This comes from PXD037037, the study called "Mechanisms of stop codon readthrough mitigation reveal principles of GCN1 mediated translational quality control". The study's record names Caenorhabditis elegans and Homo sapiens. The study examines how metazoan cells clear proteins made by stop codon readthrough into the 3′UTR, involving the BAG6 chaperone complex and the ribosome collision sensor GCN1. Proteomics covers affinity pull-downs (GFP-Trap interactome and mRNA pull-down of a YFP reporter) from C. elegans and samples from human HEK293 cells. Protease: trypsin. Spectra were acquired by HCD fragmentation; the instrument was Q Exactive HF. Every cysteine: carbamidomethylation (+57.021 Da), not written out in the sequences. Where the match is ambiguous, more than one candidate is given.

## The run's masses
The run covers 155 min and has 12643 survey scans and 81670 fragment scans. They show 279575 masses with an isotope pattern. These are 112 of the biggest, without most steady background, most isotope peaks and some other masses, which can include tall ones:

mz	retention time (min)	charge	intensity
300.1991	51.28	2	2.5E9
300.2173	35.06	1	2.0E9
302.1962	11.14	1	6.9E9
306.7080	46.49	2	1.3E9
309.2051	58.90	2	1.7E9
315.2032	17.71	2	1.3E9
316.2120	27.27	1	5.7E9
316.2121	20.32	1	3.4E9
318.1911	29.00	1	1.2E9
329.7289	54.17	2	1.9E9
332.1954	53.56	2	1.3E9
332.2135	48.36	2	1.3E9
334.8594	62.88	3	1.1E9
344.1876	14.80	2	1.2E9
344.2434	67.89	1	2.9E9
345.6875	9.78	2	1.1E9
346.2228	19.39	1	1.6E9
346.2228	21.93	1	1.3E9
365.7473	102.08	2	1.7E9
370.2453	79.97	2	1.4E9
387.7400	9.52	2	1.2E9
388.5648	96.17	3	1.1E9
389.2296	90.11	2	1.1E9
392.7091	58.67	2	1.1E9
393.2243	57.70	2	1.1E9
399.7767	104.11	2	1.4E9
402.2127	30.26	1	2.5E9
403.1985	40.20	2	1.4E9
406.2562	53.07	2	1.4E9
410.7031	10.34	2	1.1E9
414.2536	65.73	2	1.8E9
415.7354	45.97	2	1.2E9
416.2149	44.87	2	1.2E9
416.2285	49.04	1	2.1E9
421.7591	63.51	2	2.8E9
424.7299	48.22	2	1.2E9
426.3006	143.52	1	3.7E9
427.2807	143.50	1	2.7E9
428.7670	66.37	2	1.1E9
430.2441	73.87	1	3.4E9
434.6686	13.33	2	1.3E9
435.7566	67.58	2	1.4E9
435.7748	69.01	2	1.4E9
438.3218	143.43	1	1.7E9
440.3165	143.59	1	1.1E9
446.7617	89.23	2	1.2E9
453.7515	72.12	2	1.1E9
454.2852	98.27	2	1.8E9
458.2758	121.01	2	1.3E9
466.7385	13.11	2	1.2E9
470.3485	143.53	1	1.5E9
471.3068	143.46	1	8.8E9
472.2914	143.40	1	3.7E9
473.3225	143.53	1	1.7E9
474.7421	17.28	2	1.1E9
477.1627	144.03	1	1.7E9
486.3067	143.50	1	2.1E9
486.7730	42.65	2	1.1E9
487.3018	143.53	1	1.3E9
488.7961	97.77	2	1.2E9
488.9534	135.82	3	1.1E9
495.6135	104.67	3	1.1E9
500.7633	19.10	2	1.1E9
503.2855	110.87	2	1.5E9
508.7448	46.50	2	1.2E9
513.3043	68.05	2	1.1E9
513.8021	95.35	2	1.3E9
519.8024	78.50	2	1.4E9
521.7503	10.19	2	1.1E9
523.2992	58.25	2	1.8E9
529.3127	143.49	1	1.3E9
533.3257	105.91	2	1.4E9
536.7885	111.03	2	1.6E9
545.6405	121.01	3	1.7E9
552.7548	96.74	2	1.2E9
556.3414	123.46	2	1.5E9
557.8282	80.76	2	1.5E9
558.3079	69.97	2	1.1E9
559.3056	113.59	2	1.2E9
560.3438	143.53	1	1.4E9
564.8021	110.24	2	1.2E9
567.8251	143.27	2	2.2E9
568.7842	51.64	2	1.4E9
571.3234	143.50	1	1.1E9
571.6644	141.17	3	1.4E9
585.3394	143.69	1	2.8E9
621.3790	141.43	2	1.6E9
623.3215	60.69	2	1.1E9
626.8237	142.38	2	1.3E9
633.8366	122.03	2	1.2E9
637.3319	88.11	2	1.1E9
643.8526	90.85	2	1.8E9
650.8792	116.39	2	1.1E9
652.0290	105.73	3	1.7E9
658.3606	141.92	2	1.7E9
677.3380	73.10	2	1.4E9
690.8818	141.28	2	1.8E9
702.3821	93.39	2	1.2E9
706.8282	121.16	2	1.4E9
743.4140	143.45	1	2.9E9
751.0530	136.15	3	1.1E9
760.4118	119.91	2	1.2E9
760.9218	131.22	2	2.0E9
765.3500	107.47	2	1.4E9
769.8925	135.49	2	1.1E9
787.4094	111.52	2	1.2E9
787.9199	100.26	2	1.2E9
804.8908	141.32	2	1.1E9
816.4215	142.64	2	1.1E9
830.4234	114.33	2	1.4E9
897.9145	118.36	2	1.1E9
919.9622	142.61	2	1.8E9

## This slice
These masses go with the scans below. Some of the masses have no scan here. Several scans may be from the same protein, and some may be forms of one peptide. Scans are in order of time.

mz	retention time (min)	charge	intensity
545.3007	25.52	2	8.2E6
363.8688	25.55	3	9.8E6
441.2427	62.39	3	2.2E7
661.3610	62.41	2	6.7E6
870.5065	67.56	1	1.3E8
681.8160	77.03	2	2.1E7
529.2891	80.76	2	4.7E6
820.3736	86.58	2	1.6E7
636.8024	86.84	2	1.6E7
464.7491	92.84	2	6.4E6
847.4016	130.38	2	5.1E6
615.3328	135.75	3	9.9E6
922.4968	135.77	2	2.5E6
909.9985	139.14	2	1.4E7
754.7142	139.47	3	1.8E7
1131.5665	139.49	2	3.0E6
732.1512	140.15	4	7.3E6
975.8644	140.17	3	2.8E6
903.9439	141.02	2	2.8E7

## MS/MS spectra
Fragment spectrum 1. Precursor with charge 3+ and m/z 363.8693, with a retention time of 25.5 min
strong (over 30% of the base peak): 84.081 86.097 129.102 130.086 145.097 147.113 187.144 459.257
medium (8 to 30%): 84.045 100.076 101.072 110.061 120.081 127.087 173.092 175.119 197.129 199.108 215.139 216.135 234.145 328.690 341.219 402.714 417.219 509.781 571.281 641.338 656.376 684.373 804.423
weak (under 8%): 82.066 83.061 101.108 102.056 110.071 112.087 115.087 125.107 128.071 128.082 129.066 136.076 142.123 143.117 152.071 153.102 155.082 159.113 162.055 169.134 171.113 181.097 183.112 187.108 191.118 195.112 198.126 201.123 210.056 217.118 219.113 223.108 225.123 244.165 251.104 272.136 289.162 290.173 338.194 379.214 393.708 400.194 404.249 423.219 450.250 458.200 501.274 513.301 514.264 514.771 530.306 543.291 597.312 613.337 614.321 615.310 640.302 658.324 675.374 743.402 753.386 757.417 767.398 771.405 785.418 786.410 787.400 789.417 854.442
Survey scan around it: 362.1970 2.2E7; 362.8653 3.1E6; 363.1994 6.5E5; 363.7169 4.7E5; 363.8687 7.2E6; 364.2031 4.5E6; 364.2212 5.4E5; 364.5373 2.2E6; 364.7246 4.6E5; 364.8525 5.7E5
Peaks accounted for:
immonium E-18 84.045
immonium K-17 84.081
immonium L/I 86.097
immonium K 101.108
immonium E 102.056
immonium R-17 112.087
y(1)-18 129.102
y(1)-17 130.086
internal GL-28 143.117
a(2) 145.097
y(1) 147.113
b(2)-18 155.082
internal GL 171.113
b(2) 173.092
internal LS-18 183.112
internal TI-28 187.144
internal TI-18 197.129
internal LS 201.123
internal TI 215.139
y(2)-18 216.135
y(2)-17 217.118
y(2) 234.145
internal RD 272.136
y(6)(2+) 338.194
y(7)-18(2+) 393.708
y(7)(2+) 402.714
y(4) 404.249
y(8)-18(2+) 450.250
internal ERDG 458.200
y(8)(2+) 459.257
y(9)(2+) 509.781
internal IERD 514.264
y(6) 675.374
y(7)-18 786.410
y(7)-17 787.400
y(7) 804.423
Assignment: ATIERDGLSK
How sure: 0.99

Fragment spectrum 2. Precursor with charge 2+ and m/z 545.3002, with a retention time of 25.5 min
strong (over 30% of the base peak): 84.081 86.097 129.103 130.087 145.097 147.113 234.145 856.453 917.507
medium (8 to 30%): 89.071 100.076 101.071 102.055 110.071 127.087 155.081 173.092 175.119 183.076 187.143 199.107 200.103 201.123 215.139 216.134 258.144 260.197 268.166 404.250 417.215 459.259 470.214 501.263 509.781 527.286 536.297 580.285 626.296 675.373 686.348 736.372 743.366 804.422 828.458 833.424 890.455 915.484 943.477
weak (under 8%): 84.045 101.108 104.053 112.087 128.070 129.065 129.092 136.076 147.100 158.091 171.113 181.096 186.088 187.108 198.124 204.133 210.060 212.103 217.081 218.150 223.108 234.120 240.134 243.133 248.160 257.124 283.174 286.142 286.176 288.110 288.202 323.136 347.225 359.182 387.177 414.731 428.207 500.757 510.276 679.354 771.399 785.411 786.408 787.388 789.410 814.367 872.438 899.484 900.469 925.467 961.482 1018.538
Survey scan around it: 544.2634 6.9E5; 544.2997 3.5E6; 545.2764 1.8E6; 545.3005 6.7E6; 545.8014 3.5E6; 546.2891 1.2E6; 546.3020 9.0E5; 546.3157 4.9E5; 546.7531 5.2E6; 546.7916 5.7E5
The same neutral mass as scan 1, at another charge and at about the same time. Recurring here: scan 1's b(2), y(1), y(2), y(4), y(6), y(7), y(8)(2+) and y(9)(2+).
Peaks accounted for:
immonium E-18 84.045
immonium K-17 84.081
immonium L/I 86.097
immonium K 101.108
immonium E 102.055
immonium R-17 112.087
y(1)-18 129.103
y(1)-17 130.087
a(2) 145.097
y(1) 147.113
b(2)-18 155.081
internal GL 171.113
b(2) 173.092
internal TI-28 187.143
internal LS 201.123
internal TI 215.139
y(2)-18 216.134
y(2) 234.145
internal GLS-18 240.134
internal IE 243.133
internal GLS 258.144
b(3)-18 268.166
internal DGL 286.142
b(3) 286.176
y(3) 347.225
y(4) 404.250
y(8)(2+) 459.259
y(5)-18 501.263
y(9)(2+) 509.781
p-18(2+) 536.297
y(6) 675.373
b(6) 686.348
b(7) 743.366
y(7)-18 786.408
y(7)-17 787.388
y(7) 804.422
a(8) 828.458
b(8) 856.453
a(9) 915.484
y(8) 917.507
b(9)-18 925.467
b(9) 943.477
Assignment: ATIERDGLSK
How sure: 0.99

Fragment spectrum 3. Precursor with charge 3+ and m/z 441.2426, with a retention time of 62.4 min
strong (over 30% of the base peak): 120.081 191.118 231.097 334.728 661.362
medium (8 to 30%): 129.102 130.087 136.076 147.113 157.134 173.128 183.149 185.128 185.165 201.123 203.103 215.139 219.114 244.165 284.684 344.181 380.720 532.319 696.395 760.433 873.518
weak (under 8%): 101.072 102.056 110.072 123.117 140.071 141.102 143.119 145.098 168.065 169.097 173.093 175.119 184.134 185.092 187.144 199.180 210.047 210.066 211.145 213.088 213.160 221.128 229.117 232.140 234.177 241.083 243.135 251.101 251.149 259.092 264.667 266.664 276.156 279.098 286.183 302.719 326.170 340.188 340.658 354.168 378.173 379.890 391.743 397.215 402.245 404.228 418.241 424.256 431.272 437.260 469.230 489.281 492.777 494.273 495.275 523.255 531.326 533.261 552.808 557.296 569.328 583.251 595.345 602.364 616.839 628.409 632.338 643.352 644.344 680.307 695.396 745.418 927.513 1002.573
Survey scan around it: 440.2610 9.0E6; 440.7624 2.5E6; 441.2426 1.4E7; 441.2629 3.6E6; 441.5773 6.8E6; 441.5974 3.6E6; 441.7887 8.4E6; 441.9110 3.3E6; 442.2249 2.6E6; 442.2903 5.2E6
Peaks accounted for:
immonium Q 101.072
immonium E 102.056
immonium F 120.081
y(1)-18 129.102
y(1)-17 130.087
y(1) 147.113
a(2) 191.118
b(2) 219.114
y(4)(2+) 266.664
y(2)-17 286.183
internal TEL-18 326.170
internal TEL 344.181
y(6)(2+) 380.720
y(3) 431.272
y(7)(2+) 437.260
y(8)-18(2+) 492.777
y(4) 532.319
y(10)-18(2+) 616.839
b(6)-18 643.352
y(5)-17 644.344
b(6) 661.362
y(6) 760.433
y(7) 873.518
y(8) 1002.573
Assignment: AFTELVETQRK
How sure: 0.99

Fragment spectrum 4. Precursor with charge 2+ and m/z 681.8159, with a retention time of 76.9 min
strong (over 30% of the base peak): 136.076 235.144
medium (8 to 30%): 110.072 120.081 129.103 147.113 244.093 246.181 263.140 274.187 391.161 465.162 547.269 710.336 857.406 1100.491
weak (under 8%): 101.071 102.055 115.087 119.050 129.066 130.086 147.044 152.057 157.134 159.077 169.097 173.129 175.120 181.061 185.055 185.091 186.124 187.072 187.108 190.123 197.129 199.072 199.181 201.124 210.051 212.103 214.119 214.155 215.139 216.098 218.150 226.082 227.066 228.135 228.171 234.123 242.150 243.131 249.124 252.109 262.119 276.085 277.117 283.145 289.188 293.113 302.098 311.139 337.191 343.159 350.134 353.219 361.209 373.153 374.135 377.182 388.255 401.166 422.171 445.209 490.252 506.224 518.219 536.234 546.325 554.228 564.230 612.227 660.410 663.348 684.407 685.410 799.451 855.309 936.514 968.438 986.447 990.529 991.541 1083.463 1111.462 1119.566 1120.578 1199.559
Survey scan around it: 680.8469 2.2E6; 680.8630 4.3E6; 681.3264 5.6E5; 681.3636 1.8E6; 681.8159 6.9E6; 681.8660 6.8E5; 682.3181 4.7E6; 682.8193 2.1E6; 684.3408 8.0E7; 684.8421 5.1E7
Peaks accounted for:
immonium E 102.055
immonium F 120.081
y(1)-18 129.103
y(1)-17 130.086
immonium Y 136.076
y(1) 147.113
internal GE-28 159.077
internal VN-28 186.124
internal GE 187.072
internal VN 214.119
internal NE-28 216.098
internal NE-18 226.082
y(2)-18 228.171
a(2) 235.144
internal NE 244.093
y(2) 246.181
internal EF-28 249.124
b(2) 263.140
internal EF 277.117
internal FY-28 283.145
internal GED 302.098
internal FY 311.139
internal VNE 343.159
internal YGE 350.134
y(3) 361.209
internal NEF-18 373.153
b(3) 377.182
internal NEF 391.161
internal GEDV 401.166
internal YGED 465.162
y(4) 490.252
b(4) 506.224
y(5) 547.269
internal NEFY 554.228
y(6) 710.336
y(7) 857.406
y(8)-18 968.438
y(8) 986.447
y(9)-17 1083.463
y(9) 1100.491
y(10) 1199.559
Assignment: YVNEFYGEDVK
How sure: 0.99
Likely also present: GAIENDTISAVAAK [z=2] - b(2) 129.066, y(2) 218.150, b(3) 242.150, y(3) 289.188, y(4) 388.255, y(6) 546.325

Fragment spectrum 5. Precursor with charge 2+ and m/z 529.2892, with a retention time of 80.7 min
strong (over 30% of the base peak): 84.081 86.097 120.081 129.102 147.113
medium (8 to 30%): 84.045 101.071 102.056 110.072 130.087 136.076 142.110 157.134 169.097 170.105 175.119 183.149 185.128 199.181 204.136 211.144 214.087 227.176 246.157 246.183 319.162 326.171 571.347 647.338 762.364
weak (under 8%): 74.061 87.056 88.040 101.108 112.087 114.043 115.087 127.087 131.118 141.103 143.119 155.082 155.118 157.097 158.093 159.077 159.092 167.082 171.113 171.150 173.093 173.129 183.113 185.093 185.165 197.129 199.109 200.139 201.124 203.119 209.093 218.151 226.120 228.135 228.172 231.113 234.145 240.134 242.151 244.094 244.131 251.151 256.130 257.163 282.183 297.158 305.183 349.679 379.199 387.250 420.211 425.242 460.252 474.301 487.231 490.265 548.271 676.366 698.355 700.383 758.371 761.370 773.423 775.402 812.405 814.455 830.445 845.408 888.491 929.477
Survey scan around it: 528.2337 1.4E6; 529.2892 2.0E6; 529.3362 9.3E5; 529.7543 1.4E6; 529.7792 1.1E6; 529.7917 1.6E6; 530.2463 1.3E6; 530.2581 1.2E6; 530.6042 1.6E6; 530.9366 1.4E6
Peaks accounted for:
immonium K-17 84.081
immonium L/I 86.097
immonium D 88.040
a(1) 101.108
y(1)-18 129.102
y(1)-17 130.087
y(1) 147.113
immonium W 159.092
b(2)-18 226.120
y(2)-18 228.172
b(2) 244.131
y(2) 246.183
internal PLD 326.171
internal PLDV 425.242
y(4) 474.301
b(4) 487.231
y(5) 571.347
b(7) 812.405
y(7) 814.455
y(8) 929.477
Assignment: KN(+0.98)GWPLDVK
How sure: 0.75
Next best: something else, probability 0.25

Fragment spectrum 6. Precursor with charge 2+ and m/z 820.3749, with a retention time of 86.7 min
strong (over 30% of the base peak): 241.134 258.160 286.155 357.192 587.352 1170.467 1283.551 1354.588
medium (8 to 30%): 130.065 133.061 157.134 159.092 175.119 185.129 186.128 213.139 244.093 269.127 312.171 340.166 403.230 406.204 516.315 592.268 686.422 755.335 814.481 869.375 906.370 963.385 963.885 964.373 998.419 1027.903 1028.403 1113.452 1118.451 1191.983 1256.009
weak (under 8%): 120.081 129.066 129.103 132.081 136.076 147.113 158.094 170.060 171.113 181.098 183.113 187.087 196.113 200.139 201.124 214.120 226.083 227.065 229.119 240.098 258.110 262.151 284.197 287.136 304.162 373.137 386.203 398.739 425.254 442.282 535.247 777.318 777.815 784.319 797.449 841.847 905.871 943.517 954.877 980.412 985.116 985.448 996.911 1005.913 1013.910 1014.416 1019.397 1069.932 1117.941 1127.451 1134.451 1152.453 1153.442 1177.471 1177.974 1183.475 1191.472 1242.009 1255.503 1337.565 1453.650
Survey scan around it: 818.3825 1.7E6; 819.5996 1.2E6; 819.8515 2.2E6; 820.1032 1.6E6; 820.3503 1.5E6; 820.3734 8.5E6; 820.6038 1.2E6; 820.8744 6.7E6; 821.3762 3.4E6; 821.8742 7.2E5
Peaks accounted for:
immonium Y 136.076
internal AI-28 157.134
y(1)-17 158.094
immonium W 159.092
internal VA 171.113
y(1) 175.119
internal AI 185.129
internal EN-18 226.083
internal EN 244.093
a(2) 258.160
y(2) 262.151
internal VAI 284.197
b(2) 286.155
b(3) 357.192
y(4) 406.204
y(5) 535.247
y(6) 592.268
y(7) 755.335
y(8) 869.375
y(9)-18 980.412
y(9) 998.419
y(10) 1113.452
y(11)-18 1152.453
y(11)-17 1153.442
y(11) 1170.467
y(12) 1283.551
y(13)-17 1337.565
y(13) 1354.588
y(14) 1453.650
Assignment: WVAIGDENYGEGSSR
How sure: 0.99

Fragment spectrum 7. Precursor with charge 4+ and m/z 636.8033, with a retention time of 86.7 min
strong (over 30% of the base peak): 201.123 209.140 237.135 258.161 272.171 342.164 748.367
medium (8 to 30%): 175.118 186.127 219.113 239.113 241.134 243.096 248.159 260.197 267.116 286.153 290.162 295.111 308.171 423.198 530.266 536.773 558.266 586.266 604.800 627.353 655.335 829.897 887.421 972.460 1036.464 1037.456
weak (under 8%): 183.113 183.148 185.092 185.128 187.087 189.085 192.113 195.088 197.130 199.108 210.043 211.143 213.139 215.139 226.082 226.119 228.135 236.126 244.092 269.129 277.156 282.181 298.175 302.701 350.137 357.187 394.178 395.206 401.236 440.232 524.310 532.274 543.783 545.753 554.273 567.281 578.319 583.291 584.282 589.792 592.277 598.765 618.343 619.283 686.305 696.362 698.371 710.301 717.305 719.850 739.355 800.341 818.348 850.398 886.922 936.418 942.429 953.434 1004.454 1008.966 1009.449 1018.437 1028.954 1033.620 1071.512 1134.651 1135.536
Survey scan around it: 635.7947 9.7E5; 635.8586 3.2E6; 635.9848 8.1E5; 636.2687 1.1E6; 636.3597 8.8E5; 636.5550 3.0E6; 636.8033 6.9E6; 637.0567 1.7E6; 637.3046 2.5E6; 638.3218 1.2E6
Peaks accounted for:
y(1) 175.118
internal GEG-18 226.082
internal GEG 244.092
a(2) 258.161
y(2) 272.171
b(2) 286.153
internal YGE 350.137
b(3) 357.187
y(12)(2+) 655.335
y(13)(2+) 719.850
y(14)-18(2+) 739.355
y(14)(2+) 748.367
y(15)(2+) 829.897
y(16)(2+) 886.922
y(16)(2+) 13C 887.421
y(17)-18(2+) 942.429
y(18)(2+) 1008.966
y(19)-17(2+) 1028.954
y(19)(2+) 1037.456
Assignment: WVAIGDENYGEGSSREHAALEPR as its M+1 isotope
How sure: 0.85
Next best: WVAIGDEN(+0.98)YGEGSSREHAALEPR, probability 0.10
A deamidated peptide is hard to tell from a heavier isotope of the unmodified one.

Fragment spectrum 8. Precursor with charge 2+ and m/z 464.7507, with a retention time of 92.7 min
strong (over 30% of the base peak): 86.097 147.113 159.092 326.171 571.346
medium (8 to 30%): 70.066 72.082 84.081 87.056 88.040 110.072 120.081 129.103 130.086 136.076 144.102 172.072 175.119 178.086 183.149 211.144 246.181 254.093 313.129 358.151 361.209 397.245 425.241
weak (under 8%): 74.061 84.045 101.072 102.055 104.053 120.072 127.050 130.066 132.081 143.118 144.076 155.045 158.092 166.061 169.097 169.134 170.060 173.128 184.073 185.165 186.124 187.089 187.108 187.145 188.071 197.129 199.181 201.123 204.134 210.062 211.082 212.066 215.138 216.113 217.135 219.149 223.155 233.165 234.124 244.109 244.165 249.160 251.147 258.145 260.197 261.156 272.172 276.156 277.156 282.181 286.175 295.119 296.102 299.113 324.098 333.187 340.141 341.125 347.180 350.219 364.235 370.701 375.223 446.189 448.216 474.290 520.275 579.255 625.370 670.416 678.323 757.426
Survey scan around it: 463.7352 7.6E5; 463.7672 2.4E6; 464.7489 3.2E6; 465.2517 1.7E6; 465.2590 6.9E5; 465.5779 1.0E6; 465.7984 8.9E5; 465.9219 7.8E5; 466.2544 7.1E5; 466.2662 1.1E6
Peaks accounted for:
immonium P 70.066
immonium V 72.082
immonium K-17 84.081
immonium L/I 86.097
a(1) 87.056
immonium D 88.040
y(1)-18 129.103
y(1)-17 130.086
a(2) 144.076
y(1) 147.113
b(2)-17 155.045
immonium W 159.092
b(2) 172.072
internal PL-28 183.149
internal PL 211.144
internal GW-28 216.113
internal GW 244.109
y(2) 246.181
y(5)(2+) 286.175
internal PLD 326.171
b(3)-18 340.141
b(3)-17 341.125
b(3) 358.151
y(3) 361.209
y(6)-17(2+) 370.701
internal PLDV 425.241
y(4) 474.290
y(5) 571.346
y(6) 757.426
Assignment: NGWPLDVK
How sure: 0.99

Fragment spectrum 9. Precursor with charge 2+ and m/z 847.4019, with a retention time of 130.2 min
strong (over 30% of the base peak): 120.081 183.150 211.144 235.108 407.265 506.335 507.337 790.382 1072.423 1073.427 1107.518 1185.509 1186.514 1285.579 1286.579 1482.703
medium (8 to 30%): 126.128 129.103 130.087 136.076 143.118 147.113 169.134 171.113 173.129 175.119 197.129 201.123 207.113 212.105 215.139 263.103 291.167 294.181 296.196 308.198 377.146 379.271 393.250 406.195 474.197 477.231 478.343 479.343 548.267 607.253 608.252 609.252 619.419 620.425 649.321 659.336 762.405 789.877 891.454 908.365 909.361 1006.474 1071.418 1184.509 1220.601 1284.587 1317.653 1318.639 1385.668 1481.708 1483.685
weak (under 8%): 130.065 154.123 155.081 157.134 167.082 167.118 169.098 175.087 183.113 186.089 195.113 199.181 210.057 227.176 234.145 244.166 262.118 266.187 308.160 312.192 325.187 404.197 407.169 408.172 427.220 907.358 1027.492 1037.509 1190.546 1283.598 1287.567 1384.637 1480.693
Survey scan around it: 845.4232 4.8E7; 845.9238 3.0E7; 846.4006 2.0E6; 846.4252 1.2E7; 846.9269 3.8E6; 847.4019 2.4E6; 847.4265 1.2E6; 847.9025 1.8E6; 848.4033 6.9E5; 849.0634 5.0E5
Peaks accounted for:
immonium F 120.081
y(1)-18 129.103
y(1)-17 130.087
y(1) 147.113
y(2) 234.145
a(2) 235.108
b(2) 263.103
y(3) 291.167
internal PLT-18 294.181
internal PLT 312.192
internal NPL 325.187
b(3) 377.146
y(4) 406.195
internal PLTD 427.220
b(4) 474.197
y(5) 477.231
y(6) 548.267
y(7) 649.321
y(13)(2+) 659.336
y(8) 762.405
y(15)(2+) 789.877
y(9) 891.454
y(10) 1006.474
y(11) 1107.518
y(12) 1220.601
y(13) 1317.653
Assignment: DFNPLTDELTAADGSK
How sure: 0.99

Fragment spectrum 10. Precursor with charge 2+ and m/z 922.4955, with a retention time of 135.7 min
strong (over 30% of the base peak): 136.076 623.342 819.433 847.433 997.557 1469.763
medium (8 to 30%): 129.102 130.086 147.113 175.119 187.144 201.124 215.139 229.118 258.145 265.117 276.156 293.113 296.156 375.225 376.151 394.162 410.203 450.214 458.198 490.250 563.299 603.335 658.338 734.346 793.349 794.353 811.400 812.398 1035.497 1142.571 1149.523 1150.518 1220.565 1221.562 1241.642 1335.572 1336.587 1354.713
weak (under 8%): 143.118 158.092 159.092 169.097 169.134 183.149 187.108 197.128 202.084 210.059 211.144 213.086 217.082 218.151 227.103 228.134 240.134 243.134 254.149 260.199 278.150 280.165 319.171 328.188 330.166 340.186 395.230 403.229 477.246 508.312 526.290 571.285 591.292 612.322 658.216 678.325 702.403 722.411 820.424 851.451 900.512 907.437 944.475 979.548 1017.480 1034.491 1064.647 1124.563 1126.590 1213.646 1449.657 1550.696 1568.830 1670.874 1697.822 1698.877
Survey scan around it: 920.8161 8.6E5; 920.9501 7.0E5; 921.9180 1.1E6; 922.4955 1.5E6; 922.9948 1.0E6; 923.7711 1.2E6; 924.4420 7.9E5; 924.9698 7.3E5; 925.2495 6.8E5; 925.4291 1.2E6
Peaks accounted for:
y(1)-18 129.102
y(1)-17 130.086
immonium Y 136.076
y(1) 147.113
y(2)-18 258.145
y(2) 276.156
internal VLD 328.188
y(3) 375.225
internal PPTV 395.230
b(4) 458.198
y(4) 490.250
internal PPTVL 508.312
internal PTVLD 526.290
b(5) 571.285
y(5) 603.335
b(11)-18(2+) 612.322
internal PPTVLD 623.342
y(6) 702.403
b(6) 734.346
a(7) 819.433
b(7) 847.433
y(8) 900.512
b(8) 944.475
y(9)-18 979.548
y(9) 997.557
b(10)-18 1124.563
b(10) 1142.571
b(11) 1241.642
b(13) 1469.763
b(14) 1568.830
Assignment: DRADLYIPPTVLDVEK
How sure: 0.99

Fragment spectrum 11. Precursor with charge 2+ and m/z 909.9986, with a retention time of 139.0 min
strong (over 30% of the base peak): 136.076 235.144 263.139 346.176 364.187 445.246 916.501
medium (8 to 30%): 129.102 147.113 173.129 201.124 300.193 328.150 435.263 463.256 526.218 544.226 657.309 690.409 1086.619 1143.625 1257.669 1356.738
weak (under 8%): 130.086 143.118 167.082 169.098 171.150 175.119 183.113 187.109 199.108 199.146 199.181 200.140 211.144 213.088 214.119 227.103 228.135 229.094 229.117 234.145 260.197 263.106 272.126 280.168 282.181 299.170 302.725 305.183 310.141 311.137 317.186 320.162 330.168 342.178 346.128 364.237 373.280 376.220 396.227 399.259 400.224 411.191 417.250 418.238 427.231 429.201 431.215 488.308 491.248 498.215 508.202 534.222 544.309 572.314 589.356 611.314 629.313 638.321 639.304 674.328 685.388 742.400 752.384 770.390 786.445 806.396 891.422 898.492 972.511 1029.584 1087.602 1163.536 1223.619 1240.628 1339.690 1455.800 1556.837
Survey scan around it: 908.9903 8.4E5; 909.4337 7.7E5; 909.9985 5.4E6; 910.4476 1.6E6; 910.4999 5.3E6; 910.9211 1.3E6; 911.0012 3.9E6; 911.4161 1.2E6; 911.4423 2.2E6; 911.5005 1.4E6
Peaks accounted for:
y(1)-18 129.102
y(1)-17 130.086
immonium Y 136.076
y(1) 147.113
internal VV-28 171.150
internal VT-28 173.129
internal VT-18 183.113
internal PE-28 199.108
internal VV 199.146
internal VT 201.124
internal IP 211.144
internal VN 214.119
internal PE 227.103
internal GGI 228.135
internal NGG 229.094
internal DL 229.117
a(2) 235.144
y(2) 260.197
b(2) 263.139
internal VTV-18 282.181
internal VTV 300.193
internal PET-18 310.141
internal PET 328.150
internal TDL 330.168
internal NGGI 342.178
b(3)-18 346.176
b(3) 364.187
y(3) 373.280
internal VTVV 399.259
internal PETT 429.201
internal TTDL 431.215
a(4) 435.263
b(4)-18 445.246
b(4) 463.256
y(4) 488.308
internal PETTD 544.226
b(5)-18 544.309
y(11)(2+) 572.314
y(5) 589.356
internal PETTDL 657.309
y(6) 690.409
y(8)-18 898.492
y(8) 916.501
y(9) 1029.584
y(11) 1143.625
y(12) 1257.669
y(13) 1356.738
y(14) 1455.800
Assignment: YVTVVNGGIPETTDLLK
How sure: 0.99

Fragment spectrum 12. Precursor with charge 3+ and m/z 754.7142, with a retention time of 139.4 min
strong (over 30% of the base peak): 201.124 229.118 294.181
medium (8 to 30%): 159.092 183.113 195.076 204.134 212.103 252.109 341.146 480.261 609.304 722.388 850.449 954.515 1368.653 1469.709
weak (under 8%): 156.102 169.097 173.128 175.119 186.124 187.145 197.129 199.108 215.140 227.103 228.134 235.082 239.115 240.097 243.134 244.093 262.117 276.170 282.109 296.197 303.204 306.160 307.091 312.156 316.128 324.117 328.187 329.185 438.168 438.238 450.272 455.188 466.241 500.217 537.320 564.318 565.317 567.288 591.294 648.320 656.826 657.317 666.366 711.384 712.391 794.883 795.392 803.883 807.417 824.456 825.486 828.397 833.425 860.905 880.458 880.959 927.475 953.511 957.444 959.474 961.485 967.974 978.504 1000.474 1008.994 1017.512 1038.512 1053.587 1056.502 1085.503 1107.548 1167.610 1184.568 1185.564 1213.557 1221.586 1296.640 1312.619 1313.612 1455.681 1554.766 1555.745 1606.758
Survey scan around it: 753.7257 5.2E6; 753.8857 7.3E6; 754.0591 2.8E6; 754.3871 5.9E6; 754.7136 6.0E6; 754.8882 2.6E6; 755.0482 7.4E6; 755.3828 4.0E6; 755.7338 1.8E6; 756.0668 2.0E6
Peaks accounted for:
immonium W 159.092
internal TL-28 187.145
internal TL-18 197.129
a(2) 201.124
internal TL 215.140
internal LN 228.134
b(2) 229.118
internal HT 239.115
internal IE 243.134
internal NE 244.093
internal NH 252.109
internal FN 262.117
y(2)-18 276.170
y(2) 294.181
internal EW 316.128
b(3) 328.187
internal TLNH 466.241
y(3) 480.261
y(4)-18 591.294
y(4) 609.304
y(5) 722.388
y(12)-18(2+) 794.883
y(12)-18(2+) 13C 795.392
y(12)(2+) 803.883
y(6)-17 833.425
y(6) 850.449
y(13)(2+) 860.905
y(7)-17 961.485
y(15)(2+) 967.974
y(7) 978.504
y(16)-17(2+) 1008.994
y(16)(2+) 1017.512
y(8) 1107.548
y(9) 1221.586
y(10) 1368.653
y(11) 1469.709
y(12) 1606.758
Assignment: VEVTLNHTFNEQQIEWFK
How sure: 0.99
Likely also present: NPENVELFNFVGK [z=2] - y(2) 204.134, b(2) 212.103, y(3) 303.204, b(3) 341.146, y(4) 450.272, b(4) 455.188, y(5) 564.318, y(6) 711.384, y(8) 953.511

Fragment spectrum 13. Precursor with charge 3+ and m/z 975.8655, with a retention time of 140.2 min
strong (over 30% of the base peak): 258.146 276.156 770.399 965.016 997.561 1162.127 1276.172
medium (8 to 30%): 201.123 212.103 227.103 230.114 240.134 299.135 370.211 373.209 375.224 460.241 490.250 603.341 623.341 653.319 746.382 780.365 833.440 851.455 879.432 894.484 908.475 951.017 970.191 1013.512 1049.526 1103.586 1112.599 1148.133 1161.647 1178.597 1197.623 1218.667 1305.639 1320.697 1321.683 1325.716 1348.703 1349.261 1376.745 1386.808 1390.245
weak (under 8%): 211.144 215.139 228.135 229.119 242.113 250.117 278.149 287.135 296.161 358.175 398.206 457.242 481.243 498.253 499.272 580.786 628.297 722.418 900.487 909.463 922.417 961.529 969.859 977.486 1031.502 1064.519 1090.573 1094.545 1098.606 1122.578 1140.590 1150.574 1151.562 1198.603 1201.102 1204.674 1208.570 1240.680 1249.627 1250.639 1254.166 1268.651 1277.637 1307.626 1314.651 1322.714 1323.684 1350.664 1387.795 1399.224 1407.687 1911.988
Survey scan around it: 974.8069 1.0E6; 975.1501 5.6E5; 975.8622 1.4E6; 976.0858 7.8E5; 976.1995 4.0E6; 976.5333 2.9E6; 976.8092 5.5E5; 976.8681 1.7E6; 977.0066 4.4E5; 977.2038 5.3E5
Against scan 10, this peptide measures about 1081.60 Da heavier. Recurring here: that scan's y(2), y(3), y(4), y(5) and y(9).
Peaks accounted for:
internal TV 201.123
internal IP 211.144
b(2)-18 212.103
internal GAV 228.135
internal DL 229.119
b(2) 230.114
y(2)-18 258.146
y(2) 276.156
internal PPT-18 278.149
b(3) 287.135
internal PPT 296.161
b(4) 358.175
y(3) 375.224
b(5) 457.242
y(4) 490.250
internal RDRA 499.272
y(5) 603.341
internal PPTVLD 623.341
b(8)-18 722.418
b(15)(2+) 770.399
b(17)(2+) 908.475
b(10)-17 909.463
b(18)(2+) 965.016
p-18(3+) 969.859
p-17(3+) 970.191
y(9) 997.561
b(21)-18(2+) 1103.586
b(21)(2+) 1112.599
b(22)(2+) 1162.127
b(12) 1197.623
b(23)(2+) 1218.667
b(24)(2+) 1276.172
b(25)(2+) 1325.716
y(12) 1386.808
b(26)(2+) 1390.245
b(18)-17 1911.988
Assignment: TQGAVLIGGERDRADLYIPPTVLDVEK
How sure: 0.99

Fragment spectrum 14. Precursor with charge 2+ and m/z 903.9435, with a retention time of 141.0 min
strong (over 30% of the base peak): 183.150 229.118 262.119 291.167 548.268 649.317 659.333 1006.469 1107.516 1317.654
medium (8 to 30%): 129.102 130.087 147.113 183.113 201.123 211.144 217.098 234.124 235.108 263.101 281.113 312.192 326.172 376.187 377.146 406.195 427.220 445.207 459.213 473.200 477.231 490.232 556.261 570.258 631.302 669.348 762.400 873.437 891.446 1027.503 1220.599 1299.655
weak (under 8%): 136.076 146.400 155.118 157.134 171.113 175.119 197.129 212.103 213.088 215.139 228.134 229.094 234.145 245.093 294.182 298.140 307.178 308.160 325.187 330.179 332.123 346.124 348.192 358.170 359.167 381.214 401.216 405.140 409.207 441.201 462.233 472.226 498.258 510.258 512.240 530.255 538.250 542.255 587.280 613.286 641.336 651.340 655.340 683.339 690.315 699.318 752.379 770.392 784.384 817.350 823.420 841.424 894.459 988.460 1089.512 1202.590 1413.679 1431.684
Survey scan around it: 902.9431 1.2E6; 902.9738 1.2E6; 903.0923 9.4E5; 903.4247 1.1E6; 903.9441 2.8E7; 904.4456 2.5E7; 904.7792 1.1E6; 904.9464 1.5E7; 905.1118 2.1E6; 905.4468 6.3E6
Compared with scan 9, this peptide measures about 113.08 Da heavier. The peaks in common include that scan's y(7), y(8), y(9), y(10), y(11), y(12), y(13) and y(13)(2+). Moved by the same mass: scan 9's b(2) to 376.187 (b(3) here), b(3) to 490.232 (b(4) here), b(4) to 587.280 (b(5) here).
Peaks accounted for:
y(1)-18 129.102
y(1)-17 130.087
y(1) 147.113
internal PL-28 183.150
internal LT-18 197.129
a(2) 201.123
internal PL 211.144
internal NP 212.103
internal LT 215.139
b(2) 229.118
internal FN-28 234.124
y(2) 234.145
internal DF-28 235.108
internal FN 262.119
internal DF 263.101
y(3) 291.167
internal PLT-18 294.182
internal PLT 312.192
internal NPL 325.187
internal TDE 346.124
a(3) 348.192
b(3) 376.187
internal DFN 377.146
y(4) 406.195
internal PLTD 427.220
a(4) 462.233
b(4)-17 473.200
y(5) 477.231
b(4) 490.232
y(6)-18 530.255
y(6) 548.268
internal PLTDE 556.261
b(5)-17 570.258
b(5) 587.280
y(7)-18 631.302
y(7) 649.317
y(13)(2+) 659.333
internal PLTDEL 669.348
b(6)-17 683.339
y(8) 762.400
b(7)-17 784.384
y(9)-18 873.437
y(9) 891.446
y(10)-18 988.460
y(10) 1006.469
y(11)-18 1089.512
y(11) 1107.516
y(12)-18 1202.590
y(12) 1220.599
y(13)-18 1299.655
y(13) 1317.654
y(14)-18 1413.679
Assignment: LDFNPLTDELTAADGSK
How sure: 0.99

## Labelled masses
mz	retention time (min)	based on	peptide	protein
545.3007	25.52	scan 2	ATIERDGLSK	aco-2
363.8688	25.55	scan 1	ATIERDGLSK	aco-2
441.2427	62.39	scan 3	AFTELVETQRK	alh-4
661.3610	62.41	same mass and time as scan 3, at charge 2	AFTELVETQRK	alh-4
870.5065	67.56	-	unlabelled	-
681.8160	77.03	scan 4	YVNEFYGEDVK	alh-4
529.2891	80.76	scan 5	KN(+0.98)GWPLDVK (uncertain)	aco-2, if the peptide is right
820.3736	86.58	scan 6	WVAIGDENYGEGSSR	aco-2
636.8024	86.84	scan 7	WVAIGDENYGEGSSREHAALEPR as its M+1 isotope	aco-2
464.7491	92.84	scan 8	NGWPLDVK	aco-2
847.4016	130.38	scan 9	DFNPLTDELTAADGSK	aco-2
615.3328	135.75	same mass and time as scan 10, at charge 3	DRADLYIPPTVLDVEK	alh-4
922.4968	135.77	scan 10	DRADLYIPPTVLDVEK	alh-4
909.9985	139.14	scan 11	YVTVVNGGIPETTDLLK	alh-4
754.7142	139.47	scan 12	VEVTLNHTFNEQQIEWFK	aco-2
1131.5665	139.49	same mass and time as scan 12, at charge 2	VEVTLNHTFNEQQIEWFK	aco-2
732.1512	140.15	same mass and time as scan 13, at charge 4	TQGAVLIGGERDRADLYIPPTVLDVEK	alh-4
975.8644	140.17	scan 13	TQGAVLIGGERDRADLYIPPTVLDVEK	alh-4
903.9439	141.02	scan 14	LDFNPLTDELTAADGSK	aco-2

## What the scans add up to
- Scans 1, 2, 6, 7, 8, 9, 12 and 14: 7 peptides of Probable aconitate hydratase, mitochondrial (aco-2, P34455). These scans cover residues 368-375, 422-431, 502-518, 651-673 and 744-761 of its 777 residues. Scan 5 may belong here too.
- Scans 3, 4, 10, 11 and 13: 5 peptides of Aldehyde dehydrogenase (alh-4, A0A486WWU7). These scans cover residues 2-12, 161-177, 266-276 and 300-326 of its 495 residues.